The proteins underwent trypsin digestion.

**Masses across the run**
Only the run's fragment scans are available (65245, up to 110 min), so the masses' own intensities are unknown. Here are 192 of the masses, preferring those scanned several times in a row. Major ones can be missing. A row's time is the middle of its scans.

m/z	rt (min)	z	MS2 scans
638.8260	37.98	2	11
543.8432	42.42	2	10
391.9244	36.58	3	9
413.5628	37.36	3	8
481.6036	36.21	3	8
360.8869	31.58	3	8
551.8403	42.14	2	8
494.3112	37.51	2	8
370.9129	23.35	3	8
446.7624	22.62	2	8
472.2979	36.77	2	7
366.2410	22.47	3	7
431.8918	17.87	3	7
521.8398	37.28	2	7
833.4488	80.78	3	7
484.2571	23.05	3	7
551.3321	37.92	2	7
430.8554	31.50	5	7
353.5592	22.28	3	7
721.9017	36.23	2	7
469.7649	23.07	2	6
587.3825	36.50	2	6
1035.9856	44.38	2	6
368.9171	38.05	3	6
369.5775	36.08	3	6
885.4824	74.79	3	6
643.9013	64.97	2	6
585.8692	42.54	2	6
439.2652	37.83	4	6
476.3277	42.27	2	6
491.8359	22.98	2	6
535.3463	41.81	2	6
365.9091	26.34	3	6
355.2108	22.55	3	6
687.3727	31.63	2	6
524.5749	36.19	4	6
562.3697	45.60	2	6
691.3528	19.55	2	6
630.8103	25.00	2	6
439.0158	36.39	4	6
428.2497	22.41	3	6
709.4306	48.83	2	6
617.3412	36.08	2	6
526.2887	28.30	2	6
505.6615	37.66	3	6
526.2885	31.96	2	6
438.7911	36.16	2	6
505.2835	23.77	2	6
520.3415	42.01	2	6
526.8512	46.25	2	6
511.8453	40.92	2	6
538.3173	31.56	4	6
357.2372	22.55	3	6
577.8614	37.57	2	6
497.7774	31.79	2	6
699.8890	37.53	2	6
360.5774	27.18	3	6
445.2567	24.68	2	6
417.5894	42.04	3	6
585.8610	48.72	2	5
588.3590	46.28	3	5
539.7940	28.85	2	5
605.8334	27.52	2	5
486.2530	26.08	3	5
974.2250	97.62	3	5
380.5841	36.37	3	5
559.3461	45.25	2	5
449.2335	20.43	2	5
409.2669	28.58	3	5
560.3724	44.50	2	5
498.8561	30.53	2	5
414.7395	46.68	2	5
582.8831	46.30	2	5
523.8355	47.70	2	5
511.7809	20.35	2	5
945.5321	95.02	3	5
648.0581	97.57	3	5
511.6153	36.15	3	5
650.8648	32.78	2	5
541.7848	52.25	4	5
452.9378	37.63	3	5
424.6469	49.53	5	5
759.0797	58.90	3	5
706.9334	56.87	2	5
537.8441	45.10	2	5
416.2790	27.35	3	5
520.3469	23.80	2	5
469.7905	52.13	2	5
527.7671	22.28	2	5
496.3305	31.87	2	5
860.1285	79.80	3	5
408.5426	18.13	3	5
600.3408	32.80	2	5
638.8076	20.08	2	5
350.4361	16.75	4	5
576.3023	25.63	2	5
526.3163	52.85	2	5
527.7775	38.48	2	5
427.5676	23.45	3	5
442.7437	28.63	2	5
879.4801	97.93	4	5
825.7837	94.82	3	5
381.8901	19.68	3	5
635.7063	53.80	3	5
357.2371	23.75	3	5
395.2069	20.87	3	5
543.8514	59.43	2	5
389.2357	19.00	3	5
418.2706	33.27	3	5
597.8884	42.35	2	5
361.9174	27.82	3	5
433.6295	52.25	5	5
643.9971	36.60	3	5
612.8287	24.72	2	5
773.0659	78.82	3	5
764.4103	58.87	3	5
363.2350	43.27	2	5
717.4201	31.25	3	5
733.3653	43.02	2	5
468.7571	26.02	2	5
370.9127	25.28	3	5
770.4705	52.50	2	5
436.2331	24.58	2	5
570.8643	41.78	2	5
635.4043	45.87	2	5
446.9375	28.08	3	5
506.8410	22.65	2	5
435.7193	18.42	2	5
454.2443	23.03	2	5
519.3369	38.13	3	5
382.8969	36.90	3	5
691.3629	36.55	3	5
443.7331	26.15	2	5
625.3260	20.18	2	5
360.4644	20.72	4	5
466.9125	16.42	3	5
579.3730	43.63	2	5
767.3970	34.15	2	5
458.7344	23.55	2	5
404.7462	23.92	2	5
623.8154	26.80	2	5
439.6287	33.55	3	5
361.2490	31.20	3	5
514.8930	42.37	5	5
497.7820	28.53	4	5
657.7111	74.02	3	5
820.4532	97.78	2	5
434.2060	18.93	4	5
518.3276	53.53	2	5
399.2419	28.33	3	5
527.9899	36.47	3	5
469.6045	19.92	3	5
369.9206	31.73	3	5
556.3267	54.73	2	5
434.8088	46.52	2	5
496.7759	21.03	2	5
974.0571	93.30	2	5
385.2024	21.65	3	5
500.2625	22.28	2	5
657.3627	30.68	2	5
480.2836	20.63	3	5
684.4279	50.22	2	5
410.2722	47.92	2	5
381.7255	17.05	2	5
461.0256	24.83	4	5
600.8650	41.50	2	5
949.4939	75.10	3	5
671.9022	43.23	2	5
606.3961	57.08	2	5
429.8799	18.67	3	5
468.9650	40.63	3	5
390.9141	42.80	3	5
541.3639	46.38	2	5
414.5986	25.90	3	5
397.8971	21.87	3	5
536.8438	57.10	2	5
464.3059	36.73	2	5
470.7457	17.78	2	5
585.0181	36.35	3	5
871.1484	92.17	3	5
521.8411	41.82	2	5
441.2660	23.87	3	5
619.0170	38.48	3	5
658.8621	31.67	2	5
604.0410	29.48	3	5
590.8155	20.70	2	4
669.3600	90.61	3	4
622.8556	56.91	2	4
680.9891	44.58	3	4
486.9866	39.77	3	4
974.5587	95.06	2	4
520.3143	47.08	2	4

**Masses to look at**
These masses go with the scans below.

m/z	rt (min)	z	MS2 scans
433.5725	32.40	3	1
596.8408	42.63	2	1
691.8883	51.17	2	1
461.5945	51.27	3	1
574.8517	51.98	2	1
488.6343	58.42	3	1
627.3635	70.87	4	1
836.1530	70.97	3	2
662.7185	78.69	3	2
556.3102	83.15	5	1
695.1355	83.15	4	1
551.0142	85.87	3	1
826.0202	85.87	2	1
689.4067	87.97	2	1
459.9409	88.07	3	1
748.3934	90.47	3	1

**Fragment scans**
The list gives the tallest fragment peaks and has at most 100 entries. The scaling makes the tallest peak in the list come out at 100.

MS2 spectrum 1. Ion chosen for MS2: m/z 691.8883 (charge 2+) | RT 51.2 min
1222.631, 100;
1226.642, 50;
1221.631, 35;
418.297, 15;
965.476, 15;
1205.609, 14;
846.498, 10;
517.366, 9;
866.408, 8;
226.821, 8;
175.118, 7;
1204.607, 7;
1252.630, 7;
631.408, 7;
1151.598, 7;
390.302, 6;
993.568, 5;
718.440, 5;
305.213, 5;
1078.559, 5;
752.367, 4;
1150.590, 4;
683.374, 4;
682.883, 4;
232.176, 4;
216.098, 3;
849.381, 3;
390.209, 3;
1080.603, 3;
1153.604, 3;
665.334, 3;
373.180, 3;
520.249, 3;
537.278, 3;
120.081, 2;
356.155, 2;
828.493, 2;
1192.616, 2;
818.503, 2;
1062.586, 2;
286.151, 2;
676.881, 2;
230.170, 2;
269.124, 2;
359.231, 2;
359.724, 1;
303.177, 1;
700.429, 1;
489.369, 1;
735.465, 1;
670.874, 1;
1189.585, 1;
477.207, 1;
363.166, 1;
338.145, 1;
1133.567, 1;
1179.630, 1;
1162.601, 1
Ions assigned: {"y1 +R": 175.118, "y2 +Q": 303.177, "y3 +S": 390.209, "y4 +F": 537.278, "y5 +Q": 665.334, "y6 +S": 752.367, "y7 +N": 866.408, "y8 +V": 965.476, "b1 +(+304.21)-L": 418.297, "b2 +V": 517.366, "b3 +N": 631.408, "b4 +S": 718.440, "b5 +Q": 846.498, "b6 +F": 993.568, "b7 +S": 1080.603, "y2-NH3": 286.151, "y3-NH3": 373.180, "y4-NH3": 520.249, "y7-NH3": 849.381, "b4-H2O": 700.429, "b5-H2O": 828.493, "b7-H2O": 1062.586, "a1": 390.302, "a2": 489.369, "a5": 818.503, "p-H2O(2+)": 682.883, "p-NH3(2+)": 683.374, "SQF internal": 363.166, "NSQF internal": 477.207, "immonium F": 120.081, "intact tag": 305.213}
Proposed peptide: (+304.21)-LVNSQFSQR (prob. 99%)

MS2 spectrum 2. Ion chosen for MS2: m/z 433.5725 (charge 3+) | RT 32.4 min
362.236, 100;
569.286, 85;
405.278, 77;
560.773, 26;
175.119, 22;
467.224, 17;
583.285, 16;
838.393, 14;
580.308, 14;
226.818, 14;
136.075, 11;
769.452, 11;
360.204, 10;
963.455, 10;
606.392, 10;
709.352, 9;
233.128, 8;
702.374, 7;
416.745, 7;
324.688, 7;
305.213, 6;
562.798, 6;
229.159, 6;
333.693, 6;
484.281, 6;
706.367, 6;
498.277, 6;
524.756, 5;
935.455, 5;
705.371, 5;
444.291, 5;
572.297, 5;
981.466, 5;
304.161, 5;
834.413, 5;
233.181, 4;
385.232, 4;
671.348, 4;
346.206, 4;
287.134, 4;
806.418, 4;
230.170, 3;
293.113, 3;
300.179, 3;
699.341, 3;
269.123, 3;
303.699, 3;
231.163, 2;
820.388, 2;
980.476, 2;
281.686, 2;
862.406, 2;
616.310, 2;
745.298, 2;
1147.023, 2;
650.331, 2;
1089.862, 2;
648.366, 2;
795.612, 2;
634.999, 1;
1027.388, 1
Ions assigned: {"y1 +R": 175.119, "y4 +EYL": 580.308, "y5 +E": 709.352, "y6 +E": 838.393, "b1(2+) +(+304.21)-R": 231.163, "b3(2+) +EE": 360.204, "b6(2+) +EYL": 562.798, "y6-H2O": 820.388, "b3-NH3": 702.374, "immonium Y": 136.075, "intact tag": 305.213}
Proposed peptide: (+304.21)-REEEYLR (prob. 90%)

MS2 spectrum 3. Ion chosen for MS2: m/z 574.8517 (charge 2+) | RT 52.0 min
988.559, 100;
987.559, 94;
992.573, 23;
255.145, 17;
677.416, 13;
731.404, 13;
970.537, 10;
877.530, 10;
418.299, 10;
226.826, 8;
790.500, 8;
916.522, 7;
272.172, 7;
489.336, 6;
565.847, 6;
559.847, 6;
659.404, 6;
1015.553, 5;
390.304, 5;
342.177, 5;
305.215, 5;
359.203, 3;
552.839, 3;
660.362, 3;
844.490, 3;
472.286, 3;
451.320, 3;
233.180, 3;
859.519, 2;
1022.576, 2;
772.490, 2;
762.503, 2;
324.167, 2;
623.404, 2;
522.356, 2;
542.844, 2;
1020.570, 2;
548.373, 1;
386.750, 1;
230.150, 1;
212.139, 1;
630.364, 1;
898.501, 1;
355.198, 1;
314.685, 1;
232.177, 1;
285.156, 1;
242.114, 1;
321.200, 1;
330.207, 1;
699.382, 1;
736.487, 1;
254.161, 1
Ions assigned: {"y2 +PR": 272.172, "y3 +S": 359.203, "y4 +L": 472.286, "y6 +ST": 660.362, "y7 +A": 731.404, "b1 +(+304.21)-I": 418.299, "b2 +A": 489.336, "b4 +ST": 677.416, "b5 +L": 790.500, "b6 +S": 877.530, "y2-H2O": 254.161, "y2-NH3": 255.145, "y3-NH3": 342.177, "b4-H2O": 659.404, "b5-H2O": 772.490, "b6-H2O": 859.519, "a1": 390.304, "a3": 548.373, "a5": 762.503, "p-H2O(2+)": 565.847, "intact tag": 305.215}
Proposed peptide: (+304.21)-IASTLSPR (prob. 99%)

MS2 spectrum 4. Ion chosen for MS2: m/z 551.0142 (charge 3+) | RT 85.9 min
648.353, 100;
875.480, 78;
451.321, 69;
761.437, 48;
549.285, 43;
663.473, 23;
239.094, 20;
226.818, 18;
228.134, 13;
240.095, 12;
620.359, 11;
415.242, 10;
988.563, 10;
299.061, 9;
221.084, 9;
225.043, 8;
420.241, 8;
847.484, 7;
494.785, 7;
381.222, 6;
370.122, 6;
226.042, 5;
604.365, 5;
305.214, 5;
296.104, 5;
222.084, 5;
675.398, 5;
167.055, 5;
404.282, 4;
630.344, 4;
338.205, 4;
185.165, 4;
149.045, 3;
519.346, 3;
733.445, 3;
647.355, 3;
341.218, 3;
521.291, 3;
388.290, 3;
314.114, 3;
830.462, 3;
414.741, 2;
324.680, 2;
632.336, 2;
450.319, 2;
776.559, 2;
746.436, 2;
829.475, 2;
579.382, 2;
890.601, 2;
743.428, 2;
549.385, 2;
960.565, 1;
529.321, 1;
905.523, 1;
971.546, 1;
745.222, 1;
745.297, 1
Ions assigned: {"y1 +K(+304.21)": 451.321, "y3 +LV": 663.473, "y4 +L": 776.559, "y5 +N": 890.601, "b1 +(+304.21)-D": 420.241, "b2 +E": 549.285, "b3 +V": 648.353, "b4 +L": 761.437, "b5 +N": 875.480, "b6 +L": 988.563, "b3-H2O": 630.344, "b4-H2O": 743.428, "b6-NH3": 971.546, "a2": 521.291, "a3": 620.359, "a4": 733.445, "a5": 847.484, "a6": 960.565, "LN internal": 228.134, "LNL internal": 341.218, "intact tag": 305.214}
Proposed peptide: (+304.21)-DEVLNLLVK(+304.21) (prob. 99%)

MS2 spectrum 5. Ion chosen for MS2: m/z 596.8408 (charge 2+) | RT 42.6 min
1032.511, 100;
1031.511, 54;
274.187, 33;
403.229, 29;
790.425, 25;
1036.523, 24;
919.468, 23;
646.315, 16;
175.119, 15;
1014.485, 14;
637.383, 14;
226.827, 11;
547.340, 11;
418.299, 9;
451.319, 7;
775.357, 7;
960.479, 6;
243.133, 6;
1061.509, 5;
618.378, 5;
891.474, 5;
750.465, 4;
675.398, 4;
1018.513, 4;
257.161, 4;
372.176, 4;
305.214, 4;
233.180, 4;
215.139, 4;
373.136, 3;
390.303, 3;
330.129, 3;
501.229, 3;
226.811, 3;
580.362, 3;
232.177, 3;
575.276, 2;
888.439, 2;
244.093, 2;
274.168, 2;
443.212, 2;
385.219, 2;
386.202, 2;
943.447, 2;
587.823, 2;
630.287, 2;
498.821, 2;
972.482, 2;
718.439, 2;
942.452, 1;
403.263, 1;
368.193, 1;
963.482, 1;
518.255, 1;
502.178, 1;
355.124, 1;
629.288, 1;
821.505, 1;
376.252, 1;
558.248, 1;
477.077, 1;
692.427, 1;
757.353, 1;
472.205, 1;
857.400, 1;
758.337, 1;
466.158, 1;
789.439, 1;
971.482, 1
Ions assigned: {"y1 +K(+304.21)": 451.319, "y2 +E": 580.362, "y3 +G": 637.383, "y4 +L": 750.465, "y5 +A": 821.505, "b2 +IE": 243.133, "b3 +E": 372.176, "b4 +A": 443.212, "a2": 215.139, "intact tag": 305.214}
Proposed peptide: IEEALGEK(+304.21) (prob. 85%) or none of these (prob. 15%)

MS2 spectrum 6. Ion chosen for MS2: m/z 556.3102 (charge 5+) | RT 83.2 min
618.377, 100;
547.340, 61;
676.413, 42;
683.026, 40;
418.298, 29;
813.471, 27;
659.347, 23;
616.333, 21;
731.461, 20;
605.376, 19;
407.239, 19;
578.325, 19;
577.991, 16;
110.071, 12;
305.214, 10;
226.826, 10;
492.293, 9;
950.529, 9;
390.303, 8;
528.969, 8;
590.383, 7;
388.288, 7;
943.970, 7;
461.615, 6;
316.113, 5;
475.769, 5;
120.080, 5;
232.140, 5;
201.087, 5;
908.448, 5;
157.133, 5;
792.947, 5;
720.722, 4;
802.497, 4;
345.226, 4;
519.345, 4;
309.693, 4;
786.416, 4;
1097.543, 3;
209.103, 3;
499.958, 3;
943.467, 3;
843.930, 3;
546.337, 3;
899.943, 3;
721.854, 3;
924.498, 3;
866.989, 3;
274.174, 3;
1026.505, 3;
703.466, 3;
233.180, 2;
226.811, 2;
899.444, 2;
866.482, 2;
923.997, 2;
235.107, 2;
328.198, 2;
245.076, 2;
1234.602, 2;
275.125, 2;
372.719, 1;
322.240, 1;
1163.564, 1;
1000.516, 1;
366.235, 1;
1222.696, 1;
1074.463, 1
Ions assigned: {"y2 +GR": 232.140, "y3 +L": 345.226, "y4 +F": 492.293, "y5 +L": 605.376, "y6 +A": 676.413, "y7 +H": 813.471, "y7(2+)": 407.239, "y8 +H": 950.529, "y8(2+)": 475.769, "y9(3+) +K(+304.21)": 461.615, "y10(3+) +D": 499.958, "y11(2+) +S": 792.947, "y11(3+)": 528.969, "y12(2+) +F": 866.482, "y12(3+)": 577.991, "y13(2+) +D": 923.997, "y13(3+)": 616.333, "y14(3+) +E": 659.347, "y15(3+) +A": 683.026, "y16(3+) +L": 720.722, "b1 +(+304.21)-I": 418.298, "b2 +E": 547.340, "b3 +A": 618.377, "b4 +L": 731.461, "b5 +A": 802.497, "y3-NH3": 328.198, "a1": 390.303, "a2": 519.345, "a3": 590.383, "a4": 703.466, "EA internal": 201.087, "HA internal": 209.103, "FS internal": 235.107, "ED internal": 245.076, "HH internal": 275.125, "AED internal": 316.113, "immonium H": 110.071, "immonium F": 120.080, "intact tag": 305.214, "y12(3+) M+1": 578.325, "y12(2+) M+1": 866.989, "y13(2+) M+1": 924.498}
Proposed peptide: (+304.21)-IEALAEDFSDK(+304.21)HHALFLGR (prob. 99%)

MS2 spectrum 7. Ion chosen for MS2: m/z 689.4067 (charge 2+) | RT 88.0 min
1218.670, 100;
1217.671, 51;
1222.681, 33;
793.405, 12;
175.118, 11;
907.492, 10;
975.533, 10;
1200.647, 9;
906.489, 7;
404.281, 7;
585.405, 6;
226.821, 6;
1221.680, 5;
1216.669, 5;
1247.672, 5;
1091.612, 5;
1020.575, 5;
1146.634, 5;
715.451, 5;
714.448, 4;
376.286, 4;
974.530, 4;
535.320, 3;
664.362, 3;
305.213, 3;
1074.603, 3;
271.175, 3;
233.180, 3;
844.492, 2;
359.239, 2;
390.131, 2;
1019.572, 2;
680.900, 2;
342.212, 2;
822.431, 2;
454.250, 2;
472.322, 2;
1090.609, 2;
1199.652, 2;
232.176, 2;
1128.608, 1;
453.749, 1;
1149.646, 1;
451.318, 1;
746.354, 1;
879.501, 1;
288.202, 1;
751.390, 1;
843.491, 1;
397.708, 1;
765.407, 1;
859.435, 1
Ions assigned: {"y1 +R": 175.118, "y2 +L": 288.202, "y3 +A": 359.239, "y4 +L": 472.322, "y5 +I": 585.405, "y6 +E": 714.448, "y7 +E": 843.491, "y8 +M": 974.530, "b1 +(+304.21)-V": 404.281, "b2 +M": 535.320, "b3 +E": 664.362, "b4 +E": 793.405, "b5 +I": 906.489, "b6 +L": 1019.572, "b7 +A": 1090.609, "y2-NH3": 271.175, "y3-NH3": 342.212, "a1": 376.286, "a4": 765.407, "MEE internal": 390.131, "intact tag": 305.213}
Proposed peptide: (+304.21)-VMEEILALR (prob. 99%)

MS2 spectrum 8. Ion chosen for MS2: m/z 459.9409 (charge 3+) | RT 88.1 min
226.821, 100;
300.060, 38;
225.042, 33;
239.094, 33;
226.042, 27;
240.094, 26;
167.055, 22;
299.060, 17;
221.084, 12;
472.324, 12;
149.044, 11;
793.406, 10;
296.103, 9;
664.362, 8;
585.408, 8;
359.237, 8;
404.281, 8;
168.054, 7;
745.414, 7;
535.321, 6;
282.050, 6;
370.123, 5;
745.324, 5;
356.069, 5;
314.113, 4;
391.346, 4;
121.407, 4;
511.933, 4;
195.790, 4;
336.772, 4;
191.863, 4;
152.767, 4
The same neutral mass as scan 7, at another charge and at about the same time. The peaks in common include that scan's b1, b2, b3, b4, y3, y4 and y5.
Ions assigned: {"y3 +ALR": 359.237, "y4 +L": 472.324, "y5 +I": 585.408, "b1 +(+304.21)-V": 404.281, "b2 +M": 535.321, "b3 +E": 664.362, "b4 +E": 793.406}
Proposed peptide: (+304.21)-VMEEILALR (prob. 90%)

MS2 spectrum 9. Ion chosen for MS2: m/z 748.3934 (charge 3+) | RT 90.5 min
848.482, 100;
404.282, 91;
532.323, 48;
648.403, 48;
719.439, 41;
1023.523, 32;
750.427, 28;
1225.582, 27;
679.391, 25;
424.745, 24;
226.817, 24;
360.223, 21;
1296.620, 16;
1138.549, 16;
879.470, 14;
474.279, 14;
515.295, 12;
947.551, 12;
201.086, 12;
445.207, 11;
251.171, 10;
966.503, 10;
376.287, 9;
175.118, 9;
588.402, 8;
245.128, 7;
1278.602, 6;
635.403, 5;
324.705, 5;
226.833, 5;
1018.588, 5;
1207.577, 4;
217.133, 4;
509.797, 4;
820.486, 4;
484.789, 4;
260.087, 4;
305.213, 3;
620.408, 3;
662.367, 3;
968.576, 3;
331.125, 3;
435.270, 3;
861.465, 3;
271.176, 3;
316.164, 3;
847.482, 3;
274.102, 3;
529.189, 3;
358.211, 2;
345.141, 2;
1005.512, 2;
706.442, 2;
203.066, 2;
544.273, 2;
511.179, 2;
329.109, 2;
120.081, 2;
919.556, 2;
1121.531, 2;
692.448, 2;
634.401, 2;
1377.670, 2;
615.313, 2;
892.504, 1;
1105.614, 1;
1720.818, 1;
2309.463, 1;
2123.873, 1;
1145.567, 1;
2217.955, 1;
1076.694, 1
Ions assigned: {"y1 +R": 175.118, "y3 +FL": 435.270, "y4 +P": 532.323, "y5 +F": 679.391, "y6 +A": 750.427, "y7 +E": 879.470, "y8 +S": 966.503, "y9 +G": 1023.523, "y10 +D": 1138.549, "y11 +S": 1225.582, "y12 +A": 1296.620, "b1 +(+304.21)-V": 404.282, "b3 +PF": 648.403, "b4 +A": 719.439, "b5 +E": 848.482, "b6 +V": 947.551, "b7 +A": 1018.588, "b8 +S": 1105.614, "y2-NH3": 271.176, "y4-NH3": 515.295, "y5-NH3": 662.367, "y7-H2O": 861.465, "y9-H2O": 1005.512, "y10-NH3": 1121.531, "y11-H2O": 1207.577, "y12-H2O": 1278.602, "y13-H2O": 1377.670, "a1": 376.287, "a3": 620.408, "a5": 820.486, "a6": 919.556, "AE internal": 201.086, "SD internal": 203.066, "PF-CO internal": 217.133, "PF internal": 245.128, "SDG internal": 260.087, "ASD internal": 274.102, "PFA internal": 316.164, "ASDG internal": 331.125, "GSEA internal": 345.141, "PFL internal": 358.211, "PFAE internal": 445.207, "PFAEV internal": 544.273, "PFAEVA internal": 615.313, "immonium F": 120.081, "intact tag": 305.213}
Proposed peptide: (+304.21)-VPFAEVASDGSEAFPFLR (prob. 99%)

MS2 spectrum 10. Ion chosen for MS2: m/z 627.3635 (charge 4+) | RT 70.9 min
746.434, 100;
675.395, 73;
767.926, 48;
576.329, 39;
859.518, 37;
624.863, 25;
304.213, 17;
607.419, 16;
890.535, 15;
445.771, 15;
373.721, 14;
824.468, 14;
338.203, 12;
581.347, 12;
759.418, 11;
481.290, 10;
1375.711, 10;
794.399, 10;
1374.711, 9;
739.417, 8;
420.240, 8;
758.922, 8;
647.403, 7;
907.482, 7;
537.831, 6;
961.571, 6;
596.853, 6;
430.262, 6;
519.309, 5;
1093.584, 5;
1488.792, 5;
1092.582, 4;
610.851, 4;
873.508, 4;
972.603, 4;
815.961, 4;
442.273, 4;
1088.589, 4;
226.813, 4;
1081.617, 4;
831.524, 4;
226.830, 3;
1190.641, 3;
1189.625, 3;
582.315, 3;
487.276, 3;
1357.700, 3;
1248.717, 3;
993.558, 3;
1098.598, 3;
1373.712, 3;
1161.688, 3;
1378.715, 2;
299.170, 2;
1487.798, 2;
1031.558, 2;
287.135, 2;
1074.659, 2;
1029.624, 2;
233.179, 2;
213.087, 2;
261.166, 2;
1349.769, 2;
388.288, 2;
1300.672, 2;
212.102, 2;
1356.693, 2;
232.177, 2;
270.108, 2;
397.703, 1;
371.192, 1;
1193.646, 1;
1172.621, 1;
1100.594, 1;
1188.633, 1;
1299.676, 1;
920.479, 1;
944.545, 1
Ions assigned: {"y2 +K(+304.21)R": 607.419, "y2(2+)": 304.213, "y5 +PAD": 890.535, "y5(2+)": 445.771, "y6 +A": 961.571, "y6(2+)": 481.290, "y7 +L": 1074.659, "y7(2+)": 537.831, "y8 +S": 1161.688, "y8(2+)": 581.347, "y9 +S": 1248.717, "y9(2+)": 624.863, "y10 +T": 1349.769, "y11(2+) +Q": 739.417, "y12(2+) +G": 767.926, "y13(2+) +I": 824.468, "b1 +(+304.21)-D": 420.240, "b2 +V": 519.309, "b3 +G": 576.329, "b4 +V": 675.395, "b5 +A": 746.434, "b6 +I": 859.518, "b7 +I": 972.603, "b8 +G": 1029.624, "y5-NH3": 873.508, "y6-NH3": 944.545, "y12-H2O(2+)": 758.922, "y12-NH3(2+)": 759.418, "y13-NH3(2+)": 815.961, "a4": 647.403, "a6": 831.524, "GQT internal": 287.135, "IGQ internal": 299.170}
Proposed peptide: (+304.21)-DVGVAIIGQTSSLAPADK(+304.21)R (prob. 90%)

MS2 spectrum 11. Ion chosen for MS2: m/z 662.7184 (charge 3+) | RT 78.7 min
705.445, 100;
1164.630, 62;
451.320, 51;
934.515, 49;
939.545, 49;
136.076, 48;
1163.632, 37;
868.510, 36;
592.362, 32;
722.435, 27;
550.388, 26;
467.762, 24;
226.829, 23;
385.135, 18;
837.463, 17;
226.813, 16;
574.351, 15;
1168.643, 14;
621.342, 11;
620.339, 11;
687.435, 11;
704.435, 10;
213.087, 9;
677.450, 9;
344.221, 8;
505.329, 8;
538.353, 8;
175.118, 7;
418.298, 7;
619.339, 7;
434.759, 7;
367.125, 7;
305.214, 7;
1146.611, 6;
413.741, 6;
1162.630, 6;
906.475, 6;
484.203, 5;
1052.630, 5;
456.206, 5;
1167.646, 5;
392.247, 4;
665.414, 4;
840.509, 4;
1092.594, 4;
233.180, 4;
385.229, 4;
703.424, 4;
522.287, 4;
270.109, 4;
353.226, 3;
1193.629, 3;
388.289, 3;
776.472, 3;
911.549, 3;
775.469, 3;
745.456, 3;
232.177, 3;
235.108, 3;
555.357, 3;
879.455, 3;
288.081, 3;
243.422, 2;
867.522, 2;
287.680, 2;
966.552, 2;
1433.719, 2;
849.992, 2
Ions assigned: {"y1 +K(+304.21)": 451.320, "y2 +V": 550.388, "y3 +D": 665.414, "y4 +G": 722.435, "y5 +D": 837.463, "y6 +P": 934.515, "y6(2+)": 467.762, "b1 +(+304.21)-S": 392.247, "b2 +L": 505.329, "b3 +S": 592.362, "b4 +L": 705.445, "b5 +Y": 868.510, "b6 +A": 939.545, "b7 +I": 1052.630, "b3-H2O": 574.351, "b4-H2O": 687.435, "a4": 677.450, "a5": 840.509, "a6": 911.549, "PD internal": 213.087, "YA internal": 235.108, "PDG internal": 270.109, "DGD internal": 288.081, "PDGD internal": 385.135, "PDGDV internal": 484.203, "immonium Y": 136.076, "intact tag": 305.214}
Proposed peptide: (+304.21)-SLSLYAIPDGDVK(+304.21) (prob. 99%)

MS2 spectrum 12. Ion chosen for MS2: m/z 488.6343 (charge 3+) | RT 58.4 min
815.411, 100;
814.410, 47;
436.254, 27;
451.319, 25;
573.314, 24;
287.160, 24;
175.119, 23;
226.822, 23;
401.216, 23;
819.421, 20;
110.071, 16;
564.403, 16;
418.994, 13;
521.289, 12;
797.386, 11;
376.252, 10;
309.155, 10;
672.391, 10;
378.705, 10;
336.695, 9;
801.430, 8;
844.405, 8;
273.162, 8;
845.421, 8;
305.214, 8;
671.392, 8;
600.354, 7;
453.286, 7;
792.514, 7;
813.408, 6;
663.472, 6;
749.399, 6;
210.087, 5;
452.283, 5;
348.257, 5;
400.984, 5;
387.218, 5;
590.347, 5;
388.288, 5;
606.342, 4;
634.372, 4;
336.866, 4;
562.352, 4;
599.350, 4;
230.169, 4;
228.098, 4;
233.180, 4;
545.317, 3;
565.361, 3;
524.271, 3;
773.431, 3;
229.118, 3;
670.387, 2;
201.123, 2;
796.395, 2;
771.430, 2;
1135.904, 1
Ions assigned: {"y1 +K(+304.21)": 451.319, "y2 +L": 564.403, "y3 +V": 663.472, "y4 +E": 792.514, "b1 +(+304.21)-M": 436.254, "b2 +H": 573.314, "b2(2+)": 287.160, "b3(2+) +V": 336.695, "b4 +E": 801.430, "b4(2+)": 401.216, "a2": 545.317, "a4": 773.431, "immonium H": 110.071, "intact tag": 305.214}
Proposed peptide: (+304.21)-MHVEVLK(+304.21) (prob. 99%)

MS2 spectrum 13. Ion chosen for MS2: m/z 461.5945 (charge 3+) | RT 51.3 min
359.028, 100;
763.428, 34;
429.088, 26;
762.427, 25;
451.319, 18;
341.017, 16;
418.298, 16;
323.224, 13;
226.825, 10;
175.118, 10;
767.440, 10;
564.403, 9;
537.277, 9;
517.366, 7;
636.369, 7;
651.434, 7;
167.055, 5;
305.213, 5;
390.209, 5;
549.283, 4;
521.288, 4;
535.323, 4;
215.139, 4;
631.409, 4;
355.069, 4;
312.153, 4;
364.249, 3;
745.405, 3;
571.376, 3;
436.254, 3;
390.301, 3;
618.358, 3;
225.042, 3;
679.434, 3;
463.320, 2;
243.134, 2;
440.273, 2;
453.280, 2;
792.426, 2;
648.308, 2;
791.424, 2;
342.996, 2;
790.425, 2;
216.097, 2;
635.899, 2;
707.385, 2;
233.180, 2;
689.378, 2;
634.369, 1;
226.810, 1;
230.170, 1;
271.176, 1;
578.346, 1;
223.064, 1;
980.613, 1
The same neutral mass as scan 1, at another charge and at about the same time. Recurring here: scan 1's b1, b2, b3, y1, y3 and y4.
Ions assigned: {"y1 +R": 175.118, "y3 +SQ": 390.209, "y4 +F": 537.277, "b1 +(+304.21)-L": 418.298, "b2 +V": 517.366, "b3 +N": 631.409, "y5-NH3": 648.308, "a1": 390.301, "intact tag": 305.213}
Proposed peptide: (+304.21)-LVNSQFSQR (prob. 90%)

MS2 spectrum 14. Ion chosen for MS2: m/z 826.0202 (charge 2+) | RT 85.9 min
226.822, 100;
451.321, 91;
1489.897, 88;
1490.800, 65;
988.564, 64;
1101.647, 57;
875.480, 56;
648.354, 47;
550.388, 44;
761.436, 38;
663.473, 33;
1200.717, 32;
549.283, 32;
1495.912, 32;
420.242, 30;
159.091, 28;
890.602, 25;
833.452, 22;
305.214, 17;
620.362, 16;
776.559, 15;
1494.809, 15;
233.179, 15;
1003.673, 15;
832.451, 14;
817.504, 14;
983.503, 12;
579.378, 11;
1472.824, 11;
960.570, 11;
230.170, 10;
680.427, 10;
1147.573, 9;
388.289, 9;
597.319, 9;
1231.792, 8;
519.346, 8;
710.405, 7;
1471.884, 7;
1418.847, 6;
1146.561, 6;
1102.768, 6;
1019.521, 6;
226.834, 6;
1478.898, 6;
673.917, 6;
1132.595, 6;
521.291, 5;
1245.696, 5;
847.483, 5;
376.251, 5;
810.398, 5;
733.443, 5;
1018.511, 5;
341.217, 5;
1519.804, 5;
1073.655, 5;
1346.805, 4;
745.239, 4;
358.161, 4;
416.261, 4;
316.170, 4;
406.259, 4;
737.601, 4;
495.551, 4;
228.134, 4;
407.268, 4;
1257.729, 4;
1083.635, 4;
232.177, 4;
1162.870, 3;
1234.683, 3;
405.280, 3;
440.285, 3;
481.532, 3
Same neutral mass as scan 4, at another charge and at about the same time. Recurring here: scan 4's b3, b4, b5, b6, y1, y3, y4 and y5.
Ions assigned: {"y1 +K(+304.21)": 451.321, "y2 +V": 550.388, "y3 +L": 663.473, "y4 +L": 776.559, "y5 +N": 890.602, "y8 +EVL": 1231.792, "b1 +(+304.21)-D": 420.242, "b2 +E": 549.283, "b3 +V": 648.354, "b4 +L": 761.436, "b5 +N": 875.480, "b6 +L": 988.564, "b7 +L": 1101.647, "b8 +V": 1200.717, "b7-H2O": 1083.635, "a2": 521.291, "a3": 620.362, "a4": 733.443, "a5": 847.483, "a6": 960.570, "a7": 1073.655, "p-NH3(2+)": 817.504, "LN internal": 228.134, "LNL internal": 341.217, "VLNL internal": 440.285, "intact tag": 305.214}
Proposed peptide: (+304.21)-DEVLNLLVK(+304.21) (prob. 99%)
Looks chimeric with: (+304.21)-TLLADSLSELAGR (2+, m/z 825.47): y4 416.261, b2 519.346, y8 832.451, y10 1018.511, b9 1234.683

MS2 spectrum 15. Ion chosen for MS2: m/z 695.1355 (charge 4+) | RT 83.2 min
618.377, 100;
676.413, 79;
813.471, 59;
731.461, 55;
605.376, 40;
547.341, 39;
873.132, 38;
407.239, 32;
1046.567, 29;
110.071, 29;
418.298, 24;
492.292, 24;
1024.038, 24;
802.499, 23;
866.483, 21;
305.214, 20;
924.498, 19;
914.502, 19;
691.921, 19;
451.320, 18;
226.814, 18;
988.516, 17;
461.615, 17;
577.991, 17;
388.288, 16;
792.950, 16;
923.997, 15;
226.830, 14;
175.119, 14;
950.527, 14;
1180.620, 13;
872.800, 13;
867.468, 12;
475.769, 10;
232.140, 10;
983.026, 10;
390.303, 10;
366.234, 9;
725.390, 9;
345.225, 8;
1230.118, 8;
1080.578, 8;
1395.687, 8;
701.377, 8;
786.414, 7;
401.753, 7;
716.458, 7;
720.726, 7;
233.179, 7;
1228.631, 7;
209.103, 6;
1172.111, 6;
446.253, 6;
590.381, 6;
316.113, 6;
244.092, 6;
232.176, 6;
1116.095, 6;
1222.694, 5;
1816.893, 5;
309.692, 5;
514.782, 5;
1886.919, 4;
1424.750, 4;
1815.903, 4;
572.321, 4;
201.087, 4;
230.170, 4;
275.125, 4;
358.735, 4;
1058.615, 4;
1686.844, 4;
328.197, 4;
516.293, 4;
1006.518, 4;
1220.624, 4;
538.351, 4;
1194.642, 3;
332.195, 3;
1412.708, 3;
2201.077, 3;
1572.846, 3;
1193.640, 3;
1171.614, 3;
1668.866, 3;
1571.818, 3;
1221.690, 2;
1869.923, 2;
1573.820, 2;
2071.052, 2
Same neutral mass as scan 6, at another charge and at about the same time. The peaks in common include scan 6's y8, y8(2+), y9(3+), y11(2+), y12(2+), y12(3+), y13(2+) and y16(3+).
Ions assigned: {"y1 +R": 175.119, "y2 +G": 232.140, "y3 +L": 345.225, "y4 +F": 492.292, "y5 +L": 605.376, "y6 +A": 676.413, "y7 +H": 813.471, "y7(2+)": 407.239, "y8 +H": 950.527, "y8(2+)": 475.769, "y9(2+) +K(+304.21)": 691.921, "y9(3+)": 461.615, "y11(2+) +SD": 792.950, "y12(2+) +F": 866.483, "y12(3+)": 577.991, "y13(2+) +D": 923.997, "y14(2+) +E": 988.516, "y15(2+) +A": 1024.038, "y16(2+) +L": 1080.578, "y16(3+)": 720.726, "y17(2+) +A": 1116.095, "y18(2+) +E": 1180.620, "b1 +(+304.21)-I": 418.298, "b2 +E": 547.341, "b3 +A": 618.377, "b4 +L": 731.461, "b5 +A": 802.499, "b7 +ED": 1046.567, "b8 +F": 1193.640, "b10 +SD": 1395.687, "b11(2+) +K(+304.21)": 914.502, "b12(2+) +H": 983.026, "b13(3+) +H": 701.377, "y3-NH3": 328.197, "y18-H2O(2+)": 1171.614, "y18-NH3(2+)": 1172.111, "a1": 390.303, "a3": 590.381, "EA internal": 201.087, "HA internal": 209.103, "HH internal": 275.125, "AED internal": 316.113, "ALF internal": 332.195, "immonium H": 110.071, "intact tag": 305.214, "y13(2+) M+1": 924.498, "b8 M+1": 1194.642}
Proposed peptide: (+304.21)-IEALAEDFSDK(+304.21)HHALFLGR (prob. 99%)

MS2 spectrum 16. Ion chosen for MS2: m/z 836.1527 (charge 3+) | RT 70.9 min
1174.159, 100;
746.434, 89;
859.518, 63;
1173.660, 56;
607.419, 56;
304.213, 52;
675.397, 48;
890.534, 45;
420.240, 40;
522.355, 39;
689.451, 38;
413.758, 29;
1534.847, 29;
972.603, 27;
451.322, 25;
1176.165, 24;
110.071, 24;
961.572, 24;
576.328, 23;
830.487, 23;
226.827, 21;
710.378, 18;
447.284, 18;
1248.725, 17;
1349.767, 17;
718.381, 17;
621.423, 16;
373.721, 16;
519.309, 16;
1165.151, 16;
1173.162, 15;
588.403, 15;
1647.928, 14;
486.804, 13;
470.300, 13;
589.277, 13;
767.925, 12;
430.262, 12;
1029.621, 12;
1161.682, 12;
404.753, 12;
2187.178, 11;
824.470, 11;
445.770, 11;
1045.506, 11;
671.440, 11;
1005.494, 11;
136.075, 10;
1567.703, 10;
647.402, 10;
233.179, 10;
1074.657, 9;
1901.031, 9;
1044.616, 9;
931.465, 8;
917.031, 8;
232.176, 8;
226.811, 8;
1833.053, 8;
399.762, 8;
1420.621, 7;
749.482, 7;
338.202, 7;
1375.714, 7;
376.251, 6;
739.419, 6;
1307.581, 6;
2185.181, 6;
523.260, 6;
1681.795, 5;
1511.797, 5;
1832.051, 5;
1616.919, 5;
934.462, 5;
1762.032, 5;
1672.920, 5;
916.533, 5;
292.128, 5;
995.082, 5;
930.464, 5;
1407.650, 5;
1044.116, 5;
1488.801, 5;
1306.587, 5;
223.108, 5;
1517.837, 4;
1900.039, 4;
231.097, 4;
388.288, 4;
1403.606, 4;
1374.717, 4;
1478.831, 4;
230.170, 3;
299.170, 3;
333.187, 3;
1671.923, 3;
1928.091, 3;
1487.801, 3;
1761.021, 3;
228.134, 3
Same neutral mass as scan 10, at another charge and at about the same time. Recurring here: scan 10's y6, y7, y8, y9, y10, y11(2+), y12(2+) and y13(2+).
Ions assigned: {"y2 +K(+304.21)R": 607.419, "y2(2+)": 304.213, "y5 +PAD": 890.534, "y5(2+)": 445.770, "y6 +A": 961.572, "y7 +L": 1074.657, "y8 +S": 1161.682, "y9 +S": 1248.725, "y10 +T": 1349.767, "y11(2+) +Q": 739.419, "y12 +G": 1534.847, "y12(2+)": 767.925, "y13 +I": 1647.928, "y13(2+)": 824.470, "y14 +I": 1761.021, "y15 +A": 1832.051, "y15(2+)": 916.533, "y18(2+) +VGV": 1044.116, "b1 +(+304.21)-D": 420.240, "b2 +V": 519.309, "b3 +G": 576.328, "b4 +V": 675.397, "b5 +A": 746.434, "b6 +I": 859.518, "b7 +I": 972.603, "b8 +G": 1029.621, "b14": 1616.919, "b17 +PAD": 1900.039, "a4": 647.402, "GVA internal": 228.134, "IGQ internal": 299.170, "y15(2+) M+1": 917.031, "y18(2+) M+1": 1044.616, "y14 M+1": 1762.032, "y15 M+1": 1833.053, "b17 M+1": 1901.031}
Proposed peptide: (+304.21)-DVGVAIIGQTSSLAPADK(+304.21)R (prob. 99%)
Looks chimeric with: (+304.21)-FSGNYGNMTEVSYQVAK(+304.21) (3+, m/z 835.10): y1 451.322, y2 522.355, y3 621.423, b4 710.378, y4 749.482, b6 930.464

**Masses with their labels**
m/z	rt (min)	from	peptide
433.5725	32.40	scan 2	(+304.21)-REEEYLR
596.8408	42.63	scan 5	IEEALGEK(+304.21)
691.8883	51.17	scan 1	(+304.21)-LVNSQFSQR
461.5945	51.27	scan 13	(+304.21)-LVNSQFSQR
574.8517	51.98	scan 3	(+304.21)-IASTLSPR
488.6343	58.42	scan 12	(+304.21)-MHVEVLK(+304.21)
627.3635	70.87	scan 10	(+304.21)-DVGVAIIGQTSSLAPADK(+304.21)R
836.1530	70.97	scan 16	(+304.21)-DVGVAIIGQTSSLAPADK(+304.21)R
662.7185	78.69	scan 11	(+304.21)-SLSLYAIPDGDVK(+304.21)
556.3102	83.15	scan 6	(+304.21)-IEALAEDFSDK(+304.21)HHALFLGR
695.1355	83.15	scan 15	(+304.21)-IEALAEDFSDK(+304.21)HHALFLGR
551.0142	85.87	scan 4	(+304.21)-DEVLNLLVK(+304.21)
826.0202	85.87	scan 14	(+304.21)-DEVLNLLVK(+304.21)
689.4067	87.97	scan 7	(+304.21)-VMEEILALR
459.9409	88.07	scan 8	(+304.21)-VMEEILALR
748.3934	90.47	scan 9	(+304.21)-VPFAEVASDGSEAFPFLR